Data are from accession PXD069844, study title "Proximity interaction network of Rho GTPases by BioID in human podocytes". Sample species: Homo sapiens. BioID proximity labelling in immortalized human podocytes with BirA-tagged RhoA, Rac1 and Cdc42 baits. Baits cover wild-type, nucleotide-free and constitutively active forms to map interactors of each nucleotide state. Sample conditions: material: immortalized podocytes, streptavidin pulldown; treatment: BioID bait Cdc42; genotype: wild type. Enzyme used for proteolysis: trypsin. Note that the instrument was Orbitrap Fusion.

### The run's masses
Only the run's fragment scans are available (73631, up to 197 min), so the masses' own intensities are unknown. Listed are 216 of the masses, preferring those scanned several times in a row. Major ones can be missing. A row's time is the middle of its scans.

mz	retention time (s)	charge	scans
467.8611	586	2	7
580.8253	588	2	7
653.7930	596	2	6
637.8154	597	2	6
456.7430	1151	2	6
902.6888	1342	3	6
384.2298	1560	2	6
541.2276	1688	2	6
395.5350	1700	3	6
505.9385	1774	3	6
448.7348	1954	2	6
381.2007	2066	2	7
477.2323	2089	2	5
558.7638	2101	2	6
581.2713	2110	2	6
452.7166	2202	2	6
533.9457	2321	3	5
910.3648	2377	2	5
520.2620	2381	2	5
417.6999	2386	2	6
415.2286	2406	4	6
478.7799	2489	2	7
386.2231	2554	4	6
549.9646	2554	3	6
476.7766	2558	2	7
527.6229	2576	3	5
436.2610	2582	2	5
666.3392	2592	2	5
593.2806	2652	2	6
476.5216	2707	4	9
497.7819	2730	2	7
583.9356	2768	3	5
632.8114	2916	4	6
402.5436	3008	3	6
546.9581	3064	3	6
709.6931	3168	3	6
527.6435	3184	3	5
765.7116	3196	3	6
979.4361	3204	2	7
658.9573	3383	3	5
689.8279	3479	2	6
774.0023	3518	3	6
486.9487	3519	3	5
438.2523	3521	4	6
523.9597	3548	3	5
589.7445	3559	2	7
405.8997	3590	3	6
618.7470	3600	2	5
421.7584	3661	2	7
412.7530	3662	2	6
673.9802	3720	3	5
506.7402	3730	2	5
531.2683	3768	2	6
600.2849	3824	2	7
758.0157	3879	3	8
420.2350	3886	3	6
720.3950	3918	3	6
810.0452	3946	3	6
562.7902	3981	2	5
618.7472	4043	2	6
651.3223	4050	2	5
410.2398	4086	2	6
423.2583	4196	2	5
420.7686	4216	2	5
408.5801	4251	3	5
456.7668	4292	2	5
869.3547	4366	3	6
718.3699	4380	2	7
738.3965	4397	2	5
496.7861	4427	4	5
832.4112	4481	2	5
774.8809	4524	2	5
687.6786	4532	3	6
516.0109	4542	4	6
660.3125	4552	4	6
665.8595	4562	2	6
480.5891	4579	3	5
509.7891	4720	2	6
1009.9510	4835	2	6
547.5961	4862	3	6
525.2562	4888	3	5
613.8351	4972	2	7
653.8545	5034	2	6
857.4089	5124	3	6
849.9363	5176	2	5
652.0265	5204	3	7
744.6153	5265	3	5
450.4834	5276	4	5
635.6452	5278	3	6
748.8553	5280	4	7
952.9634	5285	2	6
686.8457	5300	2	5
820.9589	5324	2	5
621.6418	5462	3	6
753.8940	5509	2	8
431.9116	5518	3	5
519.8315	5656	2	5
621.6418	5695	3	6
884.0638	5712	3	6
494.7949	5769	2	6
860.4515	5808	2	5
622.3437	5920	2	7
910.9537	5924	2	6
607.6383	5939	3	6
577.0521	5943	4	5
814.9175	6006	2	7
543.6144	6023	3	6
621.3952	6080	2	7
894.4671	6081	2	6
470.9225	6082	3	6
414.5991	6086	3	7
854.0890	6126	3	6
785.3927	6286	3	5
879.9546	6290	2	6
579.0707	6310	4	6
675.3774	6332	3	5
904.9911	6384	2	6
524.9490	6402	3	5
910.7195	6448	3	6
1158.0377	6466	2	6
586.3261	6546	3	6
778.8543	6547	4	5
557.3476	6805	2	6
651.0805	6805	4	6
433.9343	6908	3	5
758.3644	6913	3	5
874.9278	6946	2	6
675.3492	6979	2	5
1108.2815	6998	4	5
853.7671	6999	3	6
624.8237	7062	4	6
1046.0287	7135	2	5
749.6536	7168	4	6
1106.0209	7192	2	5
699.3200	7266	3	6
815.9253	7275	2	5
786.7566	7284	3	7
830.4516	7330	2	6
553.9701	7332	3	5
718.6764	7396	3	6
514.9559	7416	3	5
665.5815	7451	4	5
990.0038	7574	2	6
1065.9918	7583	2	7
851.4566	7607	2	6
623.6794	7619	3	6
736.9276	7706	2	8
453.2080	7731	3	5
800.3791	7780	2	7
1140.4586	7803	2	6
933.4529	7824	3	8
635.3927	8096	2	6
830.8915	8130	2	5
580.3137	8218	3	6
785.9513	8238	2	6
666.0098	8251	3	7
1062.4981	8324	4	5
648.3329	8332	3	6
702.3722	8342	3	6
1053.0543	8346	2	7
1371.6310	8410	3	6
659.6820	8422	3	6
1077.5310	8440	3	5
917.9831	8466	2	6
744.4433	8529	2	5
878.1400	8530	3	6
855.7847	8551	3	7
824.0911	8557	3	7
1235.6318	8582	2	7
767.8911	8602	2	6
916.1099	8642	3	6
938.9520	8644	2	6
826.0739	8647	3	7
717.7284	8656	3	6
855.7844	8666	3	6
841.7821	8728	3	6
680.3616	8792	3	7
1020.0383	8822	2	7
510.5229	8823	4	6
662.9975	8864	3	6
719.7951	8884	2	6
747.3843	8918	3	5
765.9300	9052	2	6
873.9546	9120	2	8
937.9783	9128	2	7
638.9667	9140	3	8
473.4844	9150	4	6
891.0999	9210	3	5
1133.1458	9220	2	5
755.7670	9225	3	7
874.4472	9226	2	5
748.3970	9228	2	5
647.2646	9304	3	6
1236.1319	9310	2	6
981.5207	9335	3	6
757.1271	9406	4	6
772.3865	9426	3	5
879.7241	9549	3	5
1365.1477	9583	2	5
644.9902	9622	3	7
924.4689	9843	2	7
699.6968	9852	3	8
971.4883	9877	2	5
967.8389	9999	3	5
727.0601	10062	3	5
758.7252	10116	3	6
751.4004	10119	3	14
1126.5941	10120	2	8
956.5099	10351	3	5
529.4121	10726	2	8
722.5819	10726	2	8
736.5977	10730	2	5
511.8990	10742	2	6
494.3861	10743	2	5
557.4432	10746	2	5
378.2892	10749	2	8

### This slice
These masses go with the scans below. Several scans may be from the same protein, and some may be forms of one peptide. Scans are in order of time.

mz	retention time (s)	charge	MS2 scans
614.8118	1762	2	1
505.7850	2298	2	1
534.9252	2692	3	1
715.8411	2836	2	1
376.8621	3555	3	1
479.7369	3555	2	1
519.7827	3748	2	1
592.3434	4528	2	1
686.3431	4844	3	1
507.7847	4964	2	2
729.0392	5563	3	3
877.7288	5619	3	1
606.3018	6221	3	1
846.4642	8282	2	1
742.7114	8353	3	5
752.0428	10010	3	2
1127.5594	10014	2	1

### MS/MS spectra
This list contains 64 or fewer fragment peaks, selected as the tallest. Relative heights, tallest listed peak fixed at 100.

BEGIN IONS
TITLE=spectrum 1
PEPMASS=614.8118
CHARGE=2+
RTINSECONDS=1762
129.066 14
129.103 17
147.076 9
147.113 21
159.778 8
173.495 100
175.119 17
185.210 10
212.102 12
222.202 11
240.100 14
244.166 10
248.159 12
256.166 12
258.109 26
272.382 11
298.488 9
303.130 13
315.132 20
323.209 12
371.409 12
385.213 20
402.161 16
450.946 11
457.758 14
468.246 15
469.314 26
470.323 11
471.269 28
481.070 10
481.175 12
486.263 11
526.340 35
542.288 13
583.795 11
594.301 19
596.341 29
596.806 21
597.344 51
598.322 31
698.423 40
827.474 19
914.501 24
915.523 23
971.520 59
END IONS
Peptide: (+27.99)-TQGSETAGPPKK (90%)
From: Surfeit locus protein 6 (SURF6, O75683)
Peak assignments: 147.113 = y(1), 469.314 = y(4), 526.340 = y(5), 698.423 = y(7), 827.474 = y(8), 914.501 = y(9), 457.758 = y(9)++, 971.520 = y(10), 486.263 = y(10)++, 258.109 = b(2), 315.132 = b(3), 402.161 = b(4), 129.103 = y(1)-H2O, 240.100 = b(2)-H2O, 323.209 = int PPK

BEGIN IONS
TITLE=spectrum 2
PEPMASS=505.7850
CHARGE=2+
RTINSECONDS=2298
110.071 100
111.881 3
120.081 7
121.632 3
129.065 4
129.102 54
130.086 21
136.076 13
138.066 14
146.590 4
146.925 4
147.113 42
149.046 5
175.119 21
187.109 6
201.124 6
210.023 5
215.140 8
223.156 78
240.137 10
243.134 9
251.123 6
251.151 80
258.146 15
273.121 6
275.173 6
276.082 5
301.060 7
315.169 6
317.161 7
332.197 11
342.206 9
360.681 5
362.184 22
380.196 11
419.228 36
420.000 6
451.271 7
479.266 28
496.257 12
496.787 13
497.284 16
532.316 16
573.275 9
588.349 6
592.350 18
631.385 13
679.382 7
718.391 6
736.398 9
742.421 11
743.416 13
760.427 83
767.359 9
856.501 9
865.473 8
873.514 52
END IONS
Peptide: HLEVISGQK (99%)
From: Protein CIP2A (CIP2A, Q8TCG1)
Peak assignments: 147.113 = y(1), 275.173 = y(2), 332.197 = y(3), 419.228 = y(4), 532.316 = y(5), 631.385 = y(6), 760.427 = y(7), 873.514 = y(8), 251.151 = b(2), 380.196 = b(3), 479.266 = b(4), 240.137 = b(4)++, 592.350 = b(5), 679.382 = b(6), 736.398 = b(7), 129.102 = y(1)-H2O, 130.086 = y(1)-NH3, 258.146 = y(2)-NH3, 315.169 = y(3)-NH3, 742.421 = y(7)-H2O, 856.501 = y(8)-NH3, 362.184 = b(3)-H2O, 718.391 = b(7)-H2O, 223.156 = a(2), 451.271 = a(4), 496.787 = p-H2O++, 497.284 = p-NH3++, 201.124 = int IS, 215.140 = int LE-CO, 243.134 = int LE, 273.121 = int SGQ, 342.206 = int LEV, 110.071 = H immonium

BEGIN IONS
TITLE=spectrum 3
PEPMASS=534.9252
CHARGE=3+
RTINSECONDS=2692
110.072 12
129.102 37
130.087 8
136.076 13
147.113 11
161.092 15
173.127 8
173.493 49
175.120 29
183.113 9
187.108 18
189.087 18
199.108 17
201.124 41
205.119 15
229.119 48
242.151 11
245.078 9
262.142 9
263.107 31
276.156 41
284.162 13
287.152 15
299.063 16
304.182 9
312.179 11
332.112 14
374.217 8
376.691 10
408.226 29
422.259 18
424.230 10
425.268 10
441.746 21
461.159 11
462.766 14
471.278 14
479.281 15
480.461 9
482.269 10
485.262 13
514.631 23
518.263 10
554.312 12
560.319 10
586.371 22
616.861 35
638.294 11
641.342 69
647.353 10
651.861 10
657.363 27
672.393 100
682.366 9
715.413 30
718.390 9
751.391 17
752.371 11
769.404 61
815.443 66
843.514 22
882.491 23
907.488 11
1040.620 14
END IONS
Peptide: VEVSEDEPASK(+58.01)AQR (75%)
From: Surfeit locus protein 6 (SURF6, O75683), if the peptide is right
Peak assignments: 175.120 = y(1), 374.217 = y(3), 560.319 = y(4), 647.353 = y(5), 718.390 = y(6), 815.443 = y(7), 408.226 = y(7)++, 638.294 = y(11)++, 229.119 = b(2), 201.124 = a(2)

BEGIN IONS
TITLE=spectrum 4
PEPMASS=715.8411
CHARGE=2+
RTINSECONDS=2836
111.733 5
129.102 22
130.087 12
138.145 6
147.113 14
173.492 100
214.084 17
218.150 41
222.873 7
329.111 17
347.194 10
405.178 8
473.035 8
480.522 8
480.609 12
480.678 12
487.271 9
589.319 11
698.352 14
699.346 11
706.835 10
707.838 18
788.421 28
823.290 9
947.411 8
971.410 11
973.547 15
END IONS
Peptide: (+27.99)-GQDEGKAQELEAK (90%)
From: Surfeit locus protein 6 (SURF6, O75683)
Peak assignments: 147.113 = y(1), 218.150 = y(2), 347.194 = y(3), 589.319 = y(5), 788.421 = y(7), 973.547 = y(9), 487.271 = y(9)++, 214.084 = b(2), 329.111 = b(3), 971.410 = b(9), 129.102 = y(1)-H2O, 130.087 = y(1)-NH3, 706.835 = p-H2O++

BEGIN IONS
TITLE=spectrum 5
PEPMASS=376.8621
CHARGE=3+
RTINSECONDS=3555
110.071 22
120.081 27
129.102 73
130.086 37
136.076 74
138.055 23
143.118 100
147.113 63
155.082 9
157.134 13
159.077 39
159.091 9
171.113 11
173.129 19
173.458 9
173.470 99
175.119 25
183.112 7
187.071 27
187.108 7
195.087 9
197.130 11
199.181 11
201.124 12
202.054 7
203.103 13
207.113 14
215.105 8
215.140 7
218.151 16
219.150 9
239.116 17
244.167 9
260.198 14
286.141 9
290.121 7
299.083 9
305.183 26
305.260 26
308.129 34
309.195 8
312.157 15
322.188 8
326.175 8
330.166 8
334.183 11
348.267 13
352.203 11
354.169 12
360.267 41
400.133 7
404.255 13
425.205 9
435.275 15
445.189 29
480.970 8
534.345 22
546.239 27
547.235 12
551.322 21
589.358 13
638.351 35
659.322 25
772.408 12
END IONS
Peptide: AVDALLTHC(+58.01)K (99%)
From: Ribosomal L1 domain-containing protein 1 (RSL1D1, O76021)
Peak assignments: 147.113 = y(1), 308.129 = y(2), 445.189 = y(3), 546.239 = y(4), 659.322 = y(5), 330.166 = y(5)++, 772.408 = y(6), 171.113 = b(2), 286.141 = b(3), 129.102 = y(1)-H2O, 130.086 = y(1)-NH3, 290.121 = y(2)-H2O, 143.118 = a(2), 352.203 = int LTH, 400.133 = int THC(+58.01), 110.071 = H immonium

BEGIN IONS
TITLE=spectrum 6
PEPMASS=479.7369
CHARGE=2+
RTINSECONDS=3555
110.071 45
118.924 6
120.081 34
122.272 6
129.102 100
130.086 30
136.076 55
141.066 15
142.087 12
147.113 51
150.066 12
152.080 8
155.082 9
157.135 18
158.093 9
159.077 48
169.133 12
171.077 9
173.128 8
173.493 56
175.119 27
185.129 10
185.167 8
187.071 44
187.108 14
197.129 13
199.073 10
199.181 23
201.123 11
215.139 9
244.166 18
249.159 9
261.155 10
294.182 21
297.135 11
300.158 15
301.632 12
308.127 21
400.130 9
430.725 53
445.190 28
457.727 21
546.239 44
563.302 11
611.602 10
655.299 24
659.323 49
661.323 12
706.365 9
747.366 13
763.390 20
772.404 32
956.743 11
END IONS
Relative to scan 5, the neutral mass is about 170.11 Da lighter. The peaks in common include scan 5's y(1), y(2), y(3), y(4), y(5) and y(6).
Peptide: DALLTHC(+58.01)K (99%)
From: Ribosomal L1 domain-containing protein 1 (RSL1D1, O76021)
Peak assignments: 147.113 = y(1), 308.127 = y(2), 445.190 = y(3), 546.239 = y(4), 659.323 = y(5), 772.404 = y(6), 187.071 = b(2), 300.158 = b(3), 129.102 = y(1)-H2O, 130.086 = y(1)-NH3, 159.077 = a(2), 400.130 = int THC(+58.01), 110.071 = H immonium

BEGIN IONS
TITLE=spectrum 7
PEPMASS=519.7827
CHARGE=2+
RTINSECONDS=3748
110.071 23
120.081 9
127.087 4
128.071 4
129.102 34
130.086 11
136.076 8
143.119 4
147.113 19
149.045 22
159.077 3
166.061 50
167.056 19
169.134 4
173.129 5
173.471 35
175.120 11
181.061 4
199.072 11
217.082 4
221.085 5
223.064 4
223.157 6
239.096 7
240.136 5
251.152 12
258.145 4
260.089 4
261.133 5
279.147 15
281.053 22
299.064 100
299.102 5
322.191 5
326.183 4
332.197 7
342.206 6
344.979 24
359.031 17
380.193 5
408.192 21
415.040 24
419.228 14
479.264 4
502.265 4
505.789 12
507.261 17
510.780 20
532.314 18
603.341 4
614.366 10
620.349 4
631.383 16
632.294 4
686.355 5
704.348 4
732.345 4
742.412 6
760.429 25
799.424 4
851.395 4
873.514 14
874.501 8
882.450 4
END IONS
Relative to scan 2, the neutral mass is about 28.00 Da heavier. The peaks in common include that scan's y(1), y(3), y(4), y(5), y(6), y(7) and y(8). Shifted by that mass: that scan's b(2) to 279.147, b(3) to 408.192, b(4) to 507.261, b(5) to 620.349.
Peptide: (+27.99)-HLEVISGQK (90%)
From: Protein CIP2A (CIP2A, Q8TCG1)
Peak assignments: 147.113 = y(1), 332.197 = y(3), 419.228 = y(4), 532.314 = y(5), 631.383 = y(6), 760.429 = y(7), 873.514 = y(8), 166.061 = b(1), 279.147 = b(2), 408.192 = b(3), 507.261 = b(4), 620.349 = b(5), 129.102 = y(1)-H2O, 130.086 = y(1)-NH3, 258.145 = y(2)-NH3, 614.366 = y(6)-NH3, 742.412 = y(7)-H2O, 261.133 = b(2)-H2O, 251.152 = a(2), 380.193 = a(3), 479.264 = a(4), 510.780 = p-H2O++, 342.206 = int LEV, 110.071 = H immonium

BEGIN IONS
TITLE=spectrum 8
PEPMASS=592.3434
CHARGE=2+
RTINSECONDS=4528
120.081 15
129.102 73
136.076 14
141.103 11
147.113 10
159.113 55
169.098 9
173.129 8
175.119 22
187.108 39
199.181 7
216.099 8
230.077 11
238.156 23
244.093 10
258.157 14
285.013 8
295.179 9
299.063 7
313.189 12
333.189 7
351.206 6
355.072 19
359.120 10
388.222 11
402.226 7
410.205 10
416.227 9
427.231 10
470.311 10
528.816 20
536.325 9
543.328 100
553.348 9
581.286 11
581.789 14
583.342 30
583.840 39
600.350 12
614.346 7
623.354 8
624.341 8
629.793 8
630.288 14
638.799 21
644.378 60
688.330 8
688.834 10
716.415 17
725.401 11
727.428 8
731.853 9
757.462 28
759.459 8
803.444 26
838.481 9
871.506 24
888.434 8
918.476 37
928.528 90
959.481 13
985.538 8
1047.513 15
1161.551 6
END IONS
Peptide: (+27.99)-VKGNLTPLTGR (90%)
From: Surfeit locus protein 6 (SURF6, O75683)
Peak assignments: 175.119 = y(1), 333.189 = y(3), 543.328 = y(5), 644.378 = y(6), 757.462 = y(7), 871.506 = y(8), 928.528 = y(9), 528.816 = y(10)++, 313.189 = b(3), 427.231 = b(4), 238.156 = b(2)-H2O, 295.179 = b(3)-H2O, 410.205 = b(4)-NH3, 623.354 = b(6)-H2O, 624.341 = b(6)-NH3, 583.342 = p-H2O++, 583.840 = p-H2O++ isotope

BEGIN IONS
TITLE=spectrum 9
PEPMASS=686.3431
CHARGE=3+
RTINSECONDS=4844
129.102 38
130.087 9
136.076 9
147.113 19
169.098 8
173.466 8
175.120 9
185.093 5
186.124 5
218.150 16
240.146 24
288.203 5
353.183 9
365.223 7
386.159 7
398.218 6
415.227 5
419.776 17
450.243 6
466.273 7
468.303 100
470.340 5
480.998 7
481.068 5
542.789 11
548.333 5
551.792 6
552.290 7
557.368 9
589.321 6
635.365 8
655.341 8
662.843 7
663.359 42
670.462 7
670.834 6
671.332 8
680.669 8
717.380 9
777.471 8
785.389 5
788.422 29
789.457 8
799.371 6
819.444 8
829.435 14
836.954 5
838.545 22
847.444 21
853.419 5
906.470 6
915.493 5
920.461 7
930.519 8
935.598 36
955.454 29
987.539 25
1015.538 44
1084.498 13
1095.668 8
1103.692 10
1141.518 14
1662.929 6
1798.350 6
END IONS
Against scan 4, the neutral mass is about 626.34 Da heavier. The peaks in common include that scan's y(1), y(2), y(5) and y(7). Moved by the same mass: scan 4's b(3) to 955.454 (b(8) here).
Peptide: (+27.99)-LDELRGQDEGKAQELEAK (85%)
From: Surfeit locus protein 6 (SURF6, O75683)
Peak assignments: 147.113 = y(1), 218.150 = y(2), 589.321 = y(5), 717.380 = y(6), 788.422 = y(7), 551.792 = y(10)++, 386.159 = b(3), 655.341 = b(5), 955.454 = b(8), 1084.498 = b(9), 1141.518 = b(10), 670.834 = b(12)++, 799.371 = b(14)++, 129.102 = y(1)-H2O, 130.087 = y(1)-NH3, 450.243 = y(8)-NH3++, 542.789 = y(10)-H2O++, 680.669 = p-NH3+++, 552.290 = y(10)++ isotope, 671.332 = b(12)++ isotope

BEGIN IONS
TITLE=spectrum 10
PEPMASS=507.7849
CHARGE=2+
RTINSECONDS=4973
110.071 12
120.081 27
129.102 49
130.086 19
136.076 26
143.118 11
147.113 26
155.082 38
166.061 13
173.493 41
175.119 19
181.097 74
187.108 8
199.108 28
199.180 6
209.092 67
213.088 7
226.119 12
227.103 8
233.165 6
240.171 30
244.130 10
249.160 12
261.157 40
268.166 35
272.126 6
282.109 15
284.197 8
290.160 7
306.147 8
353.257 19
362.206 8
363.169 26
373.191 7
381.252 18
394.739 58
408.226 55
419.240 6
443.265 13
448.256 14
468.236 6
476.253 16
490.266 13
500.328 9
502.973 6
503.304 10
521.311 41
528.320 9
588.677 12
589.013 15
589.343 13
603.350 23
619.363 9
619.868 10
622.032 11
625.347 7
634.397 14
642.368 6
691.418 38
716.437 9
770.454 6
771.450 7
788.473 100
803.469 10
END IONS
Peptide: EPPGLIFNK (99%)
From: Surfeit locus protein 6 (SURF6, O75683)
Peak assignments: 147.113 = y(1), 261.157 = y(2), 408.226 = y(3), 521.311 = y(4), 634.397 = y(5), 691.418 = y(6), 788.473 = y(7), 394.739 = y(7)++, 443.265 = y(8)++, 227.103 = b(2), 129.102 = y(1)-H2O, 130.086 = y(1)-NH3, 244.130 = y(2)-NH3, 503.304 = y(4)-H2O, 771.450 = y(7)-NH3, 209.092 = b(2)-H2O, 306.147 = b(3)-H2O, 363.169 = b(4)-H2O, 476.253 = b(5)-H2O, 589.343 = b(6)-H2O, 199.108 = a(2), 155.082 = int PG, 268.166 = int PGL, 284.197 = int GLI, 381.252 = int PGLI, 528.320 = int PGLIF, 642.368 = int PGLIFN, 120.081 = F immonium

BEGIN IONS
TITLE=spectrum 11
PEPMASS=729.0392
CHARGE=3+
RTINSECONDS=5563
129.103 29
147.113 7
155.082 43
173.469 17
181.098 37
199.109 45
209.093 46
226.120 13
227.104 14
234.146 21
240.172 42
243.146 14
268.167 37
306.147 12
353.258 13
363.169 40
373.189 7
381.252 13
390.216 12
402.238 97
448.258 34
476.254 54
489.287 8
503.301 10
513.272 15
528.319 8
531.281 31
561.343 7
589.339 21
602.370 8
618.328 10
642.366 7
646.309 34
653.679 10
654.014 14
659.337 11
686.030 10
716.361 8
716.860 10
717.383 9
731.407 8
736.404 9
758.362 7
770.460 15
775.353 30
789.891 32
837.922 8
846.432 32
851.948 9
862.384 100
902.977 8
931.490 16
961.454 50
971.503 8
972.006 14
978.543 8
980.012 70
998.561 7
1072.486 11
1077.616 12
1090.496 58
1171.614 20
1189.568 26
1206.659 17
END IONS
Against scan 10, the neutral mass is about 1170.54 Da heavier. Recurring here: scan 10's b(2) and y(1). Shifted by that mass, divided by the ion's charge: scan 10's y(7)++ to 980.012 (y(18)++ here).
Peptide: EPPGLIFNKVEVSEDEPASK (99%)
From: Surfeit locus protein 6 (SURF6, O75683)
Peak assignments: 147.113 = y(1), 234.146 = y(2), 402.238 = y(4), 531.281 = y(5), 646.309 = y(6), 775.353 = y(7), 862.384 = y(8), 961.454 = y(9), 1090.496 = y(10), 1189.568 = y(11), 659.337 = y(12)++, 716.361 = y(13)++, 789.891 = y(14)++, 846.432 = y(15)++, 902.977 = y(16)++, 931.490 = y(17)++, 980.012 = y(18)++, 653.679 = y(18)+++, 686.030 = y(19)+++, 227.104 = b(2), 129.103 = y(1)-H2O, 513.272 = y(5)-H2O, 1072.486 = y(10)-H2O, 837.922 = y(15)-NH3++, 971.503 = y(18)-NH3++, 209.093 = b(2)-H2O, 306.147 = b(3)-H2O, 363.169 = b(4)-H2O, 476.254 = b(5)-H2O, 589.339 = b(6)-H2O, 736.404 = b(7)-H2O, 978.543 = b(9)-H2O, 1077.616 = b(10)-H2O, 1206.659 = b(11)-H2O, 199.109 = a(2), 155.082 = int PG, 243.146 = int NK, 268.167 = int PGL, 381.252 = int PGLI, 390.216 = int FNK, 489.287 = int FNKV, 503.301 = int IFNK, 528.319 = int PGLIF, 642.366 = int PGLIFN, 654.014 = y(18)+++ isotope, 716.860 = y(13)++ isotope, 972.006 = y(18)-NH3++ isotope

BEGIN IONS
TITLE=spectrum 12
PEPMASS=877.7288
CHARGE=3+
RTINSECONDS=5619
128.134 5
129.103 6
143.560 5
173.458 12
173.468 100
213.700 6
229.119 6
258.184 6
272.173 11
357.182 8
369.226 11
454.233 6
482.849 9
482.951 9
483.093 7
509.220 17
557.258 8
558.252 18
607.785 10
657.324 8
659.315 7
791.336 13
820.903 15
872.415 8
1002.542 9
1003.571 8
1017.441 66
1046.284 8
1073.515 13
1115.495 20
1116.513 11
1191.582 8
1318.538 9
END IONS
Peptide: no peptide assigned

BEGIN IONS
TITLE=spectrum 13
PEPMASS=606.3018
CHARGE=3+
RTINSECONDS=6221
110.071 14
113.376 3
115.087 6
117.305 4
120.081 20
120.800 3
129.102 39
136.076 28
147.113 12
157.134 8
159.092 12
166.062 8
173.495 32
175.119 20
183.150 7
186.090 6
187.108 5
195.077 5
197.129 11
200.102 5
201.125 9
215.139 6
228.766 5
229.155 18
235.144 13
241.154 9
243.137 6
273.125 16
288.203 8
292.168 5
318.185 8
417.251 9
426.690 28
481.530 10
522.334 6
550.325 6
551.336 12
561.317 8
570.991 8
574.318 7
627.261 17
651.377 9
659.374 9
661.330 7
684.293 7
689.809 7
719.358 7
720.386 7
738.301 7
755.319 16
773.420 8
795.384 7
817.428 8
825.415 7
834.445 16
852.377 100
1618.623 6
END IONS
Peptide: TPPLLENSLPQC(+58.01)YQR (90%)
From: Zinc transporter 7 (SLC30A7, Q8NEW0)
Peak assignments: 175.119 = y(1), 627.261 = y(4), 755.319 = y(5), 852.377 = y(6), 426.690 = y(6)++, 522.334 = b(5), 651.377 = b(6), 738.301 = y(5)-NH3, 834.445 = b(8)-H2O, 550.325 = int PPLLE, 136.076 = Y immonium

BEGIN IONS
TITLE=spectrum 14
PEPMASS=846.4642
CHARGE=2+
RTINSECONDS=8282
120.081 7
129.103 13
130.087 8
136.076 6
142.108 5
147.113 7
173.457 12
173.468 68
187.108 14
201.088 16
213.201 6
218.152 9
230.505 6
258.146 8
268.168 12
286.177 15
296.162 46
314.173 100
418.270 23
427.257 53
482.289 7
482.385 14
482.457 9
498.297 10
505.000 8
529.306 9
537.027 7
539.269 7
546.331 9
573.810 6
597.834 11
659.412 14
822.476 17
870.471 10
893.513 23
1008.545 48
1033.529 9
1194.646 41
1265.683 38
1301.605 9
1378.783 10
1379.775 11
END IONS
Peptide: ASLLAK(+100.02)DAYLQSLAK (85%)
From: Surfeit locus protein 6 (SURF6, O75683)
Peak assignments: 147.113 = y(1), 218.152 = y(2), 418.270 = y(4), 546.331 = y(5), 659.412 = y(6), 822.476 = y(7), 893.513 = y(8), 1008.545 = y(9), 870.471 = b(8), 1033.529 = b(9), 573.810 = b(10)++, 129.103 = y(1)-H2O, 130.087 = y(1)-NH3, 529.306 = y(5)-NH3, 136.076 = Y immonium

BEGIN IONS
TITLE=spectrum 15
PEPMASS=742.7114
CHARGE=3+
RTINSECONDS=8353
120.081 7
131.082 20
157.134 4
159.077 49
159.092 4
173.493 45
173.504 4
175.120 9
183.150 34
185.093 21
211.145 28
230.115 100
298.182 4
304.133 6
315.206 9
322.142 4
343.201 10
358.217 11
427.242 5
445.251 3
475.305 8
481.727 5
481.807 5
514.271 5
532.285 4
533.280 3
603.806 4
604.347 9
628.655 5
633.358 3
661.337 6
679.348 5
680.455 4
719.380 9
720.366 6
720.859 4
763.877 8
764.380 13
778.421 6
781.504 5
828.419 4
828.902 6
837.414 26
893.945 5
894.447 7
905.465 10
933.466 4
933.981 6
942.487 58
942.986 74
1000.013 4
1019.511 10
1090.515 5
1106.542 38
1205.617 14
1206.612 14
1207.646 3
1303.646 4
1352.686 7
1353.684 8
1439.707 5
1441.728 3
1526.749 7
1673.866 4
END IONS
Peptide: SAALPIFSSFVSNWDEATKR (99%)
From: Ribosomal L1 domain-containing protein 1 (RSL1D1, O76021)
Peak assignments: 175.120 = y(1), 475.305 = y(4), 604.347 = y(5), 719.380 = y(6), 905.465 = y(7), 1019.511 = y(8), 1106.542 = y(9), 1205.617 = y(10), 1352.686 = y(11), 1439.707 = y(12), 720.366 = y(12)++, 1526.749 = y(13), 763.877 = y(13)++, 837.414 = y(14)++, 893.945 = y(15)++, 942.487 = y(16)++, 159.077 = b(2), 230.115 = b(3), 343.201 = b(4), 1207.646 = b(12), 828.419 = y(14)-H2O++, 828.902 = y(14)-NH3++, 933.466 = y(16)-H2O++, 933.981 = y(16)-NH3++, 1303.646 = b(13)-H2O, 131.082 = a(2), 315.206 = a(4), 183.150 = int LP-CO, 211.145 = int LP, 304.133 = int FSS-H2O, 322.142 = int FSS, 358.217 = int PIF, 445.251 = int PIFS, 532.285 = int PIFSS, 120.081 = F immonium, 159.092 = W immonium, 764.380 = y(13)++ isotope, 894.447 = y(15)++ isotope, 942.986 = y(16)++ isotope, 1206.612 = y(10) isotope, 1353.684 = y(11) isotope

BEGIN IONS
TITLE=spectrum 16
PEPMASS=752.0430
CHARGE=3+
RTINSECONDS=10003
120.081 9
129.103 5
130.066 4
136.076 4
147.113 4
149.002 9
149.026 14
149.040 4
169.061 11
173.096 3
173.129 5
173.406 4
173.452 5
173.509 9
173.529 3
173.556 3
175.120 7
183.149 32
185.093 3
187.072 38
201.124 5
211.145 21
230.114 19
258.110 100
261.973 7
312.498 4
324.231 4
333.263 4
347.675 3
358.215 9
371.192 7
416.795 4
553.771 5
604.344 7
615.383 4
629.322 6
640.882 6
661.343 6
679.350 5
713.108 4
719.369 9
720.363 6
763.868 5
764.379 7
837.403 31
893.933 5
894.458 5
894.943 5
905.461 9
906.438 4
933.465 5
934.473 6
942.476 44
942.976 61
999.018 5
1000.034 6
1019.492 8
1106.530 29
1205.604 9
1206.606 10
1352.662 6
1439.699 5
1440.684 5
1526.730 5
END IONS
Against scan 15, the neutral mass is about 27.99 Da heavier. Recurring here: that scan's y(11), y(12), y(12)++, y(13), y(13)++, y(14)++, y(15)++ and y(16)++. Shifted by that mass: scan 15's b(2) to 187.072, b(3) to 258.110, b(4) to 371.192.
Peptide: (+27.99)-SAALPIFSSFVSNWDEATKR (75%); else S(+27.99)AALPIFSSFVSNWDEATKR (15%)
From: Ribosomal L1 domain-containing protein 1 (RSL1D1, O76021)
Peak assignments (top candidate): 175.120 = y(1), 604.344 = y(5), 719.369 = y(6), 905.461 = y(7), 1019.492 = y(8), 1106.530 = y(9), 553.771 = y(9)++, 1205.604 = y(10), 1352.662 = y(11), 1439.699 = y(12), 720.363 = y(12)++, 1526.730 = y(13), 763.868 = y(13)++, 837.403 = y(14)++, 893.933 = y(15)++, 942.476 = y(16)++, 999.018 = y(17)++, 187.072 = b(2), 258.110 = b(3), 371.192 = b(4), 933.465 = y(16)-H2O++, 169.061 = b(2)-H2O, 230.114 = a(3), 183.149 = int LP-CO, 211.145 = int LP, 324.231 = int LPI, 358.215 = int PIF, 679.350 = int PIFSSF, 120.081 = F immonium, 942.976 = y(16)++ isotope, 1206.606 = y(10) isotope

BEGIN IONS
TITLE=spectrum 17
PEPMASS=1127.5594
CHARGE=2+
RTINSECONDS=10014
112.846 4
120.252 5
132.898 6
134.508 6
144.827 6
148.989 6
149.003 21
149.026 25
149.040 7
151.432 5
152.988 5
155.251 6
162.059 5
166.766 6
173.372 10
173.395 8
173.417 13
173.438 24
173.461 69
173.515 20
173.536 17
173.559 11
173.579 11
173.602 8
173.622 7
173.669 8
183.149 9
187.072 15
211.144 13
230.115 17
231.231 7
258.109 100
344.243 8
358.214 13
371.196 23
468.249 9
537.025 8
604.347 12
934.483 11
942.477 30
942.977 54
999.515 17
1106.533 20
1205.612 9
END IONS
Peptide: (+27.99)-SAALPIFSSFVSNWDEATKR (35%)
From: Ribosomal L1 domain-containing protein 1 (RSL1D1, O76021), if the peptide is right
Peak assignments: 604.347 = y(5), 1106.533 = y(9), 1205.612 = y(10), 942.477 = y(16)++, 187.072 = b(2), 258.109 = b(3), 371.196 = b(4), 468.249 = b(5), 230.115 = a(3), 358.214 = int PIF, 942.977 = y(16)++ isotope

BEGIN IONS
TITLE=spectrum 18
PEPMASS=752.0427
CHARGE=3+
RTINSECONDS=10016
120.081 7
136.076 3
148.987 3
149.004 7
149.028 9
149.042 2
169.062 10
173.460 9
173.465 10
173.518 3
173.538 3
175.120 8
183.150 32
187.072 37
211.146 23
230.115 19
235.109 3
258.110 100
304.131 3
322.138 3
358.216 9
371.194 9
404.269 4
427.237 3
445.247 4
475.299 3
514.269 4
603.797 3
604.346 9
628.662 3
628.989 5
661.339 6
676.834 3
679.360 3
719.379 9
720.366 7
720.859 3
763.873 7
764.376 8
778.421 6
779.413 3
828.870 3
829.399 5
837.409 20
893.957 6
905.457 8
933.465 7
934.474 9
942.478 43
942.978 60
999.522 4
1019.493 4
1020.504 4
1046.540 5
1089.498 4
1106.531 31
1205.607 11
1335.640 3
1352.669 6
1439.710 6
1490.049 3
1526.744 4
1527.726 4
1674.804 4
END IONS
Compared with scan 15, this peptide measures about 27.99 Da heavier. Shared peaks include scan 15's y(11), y(12), y(12)++, y(13), y(13)++, y(14)++, y(15)++ and y(16)++. Shifted by that mass: that scan's b(2) to 187.072, b(3) to 258.110, b(4) to 371.194.
Peptide: (+27.99)-SAALPIFSSFVSNWDEATKR (80%); else S(+27.99)AALPIFSSFVSNWDEATKR (10%)
From: Ribosomal L1 domain-containing protein 1 (RSL1D1, O76021)
Peak assignments (top candidate): 175.120 = y(1), 404.269 = y(3), 475.299 = y(4), 604.346 = y(5), 719.379 = y(6), 905.457 = y(7), 1019.493 = y(8), 1106.531 = y(9), 1205.607 = y(10), 1352.669 = y(11), 676.834 = y(11)++, 1439.710 = y(12), 720.366 = y(12)++, 1526.744 = y(13), 763.873 = y(13)++, 837.409 = y(14)++, 893.957 = y(15)++, 942.478 = y(16)++, 187.072 = b(2), 258.110 = b(3), 371.194 = b(4), 1089.498 = y(9)-NH3, 1335.640 = y(11)-NH3, 933.465 = y(16)-H2O++, 169.062 = b(2)-H2O, 230.115 = a(3), 183.150 = int LP-CO, 211.146 = int LP, 235.109 = int FS, 358.216 = int PIF, 445.247 = int PIFS, 120.081 = F immonium, 764.376 = y(13)++ isotope, 942.978 = y(16)++ isotope, 1020.504 = y(8) isotope

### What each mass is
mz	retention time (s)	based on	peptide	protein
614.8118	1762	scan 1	(+27.99)-TQGSETAGPPKK	SURF6
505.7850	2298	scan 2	HLEVISGQK	CIP2A
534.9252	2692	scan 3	VEVSEDEPASK(+58.01)AQR (uncertain)	SURF6, if the peptide is right
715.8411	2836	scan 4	(+27.99)-GQDEGKAQELEAK	SURF6
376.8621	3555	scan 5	AVDALLTHC(+58.01)K	RSL1D1
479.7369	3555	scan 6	DALLTHC(+58.01)K	RSL1D1
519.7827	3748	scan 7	(+27.99)-HLEVISGQK	CIP2A
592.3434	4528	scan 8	(+27.99)-VKGNLTPLTGR	SURF6
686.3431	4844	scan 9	(+27.99)-LDELRGQDEGKAQELEAK	SURF6
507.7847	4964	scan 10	EPPGLIFNK	SURF6
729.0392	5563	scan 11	EPPGLIFNKVEVSEDEPASK	SURF6
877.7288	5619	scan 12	unlabelled	-
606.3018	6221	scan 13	TPPLLENSLPQC(+58.01)YQR	SLC30A7
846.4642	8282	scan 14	ASLLAK(+100.02)DAYLQSLAK	SURF6
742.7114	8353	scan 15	SAALPIFSSFVSNWDEATKR	RSL1D1
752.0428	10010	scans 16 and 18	(+27.99)-SAALPIFSSFVSNWDEATKR (site uncertain)	RSL1D1
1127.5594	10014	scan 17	(+27.99)-SAALPIFSSFVSNWDEATKR (only a guess)	RSL1D1, if the peptide is right

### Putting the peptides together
- Scans 1, 4, 8, 9, 10, 11 and 14: 7 peptides of Surfeit locus protein 6 (SURF6, O75683). These scans cover residues 2-16, 35-46, 194-213, 224-234 and 250-267 of its 361 residues. Scan 3 may belong here too.
- Scans 5, 6, 15, 16 and 18: 3 peptides of Ribosomal L1 domain-containing protein 1 (RSL1D1, O76021). These scans cover residues 39-48 and 258-277 of its 490 residues. Scan 17 may belong here too.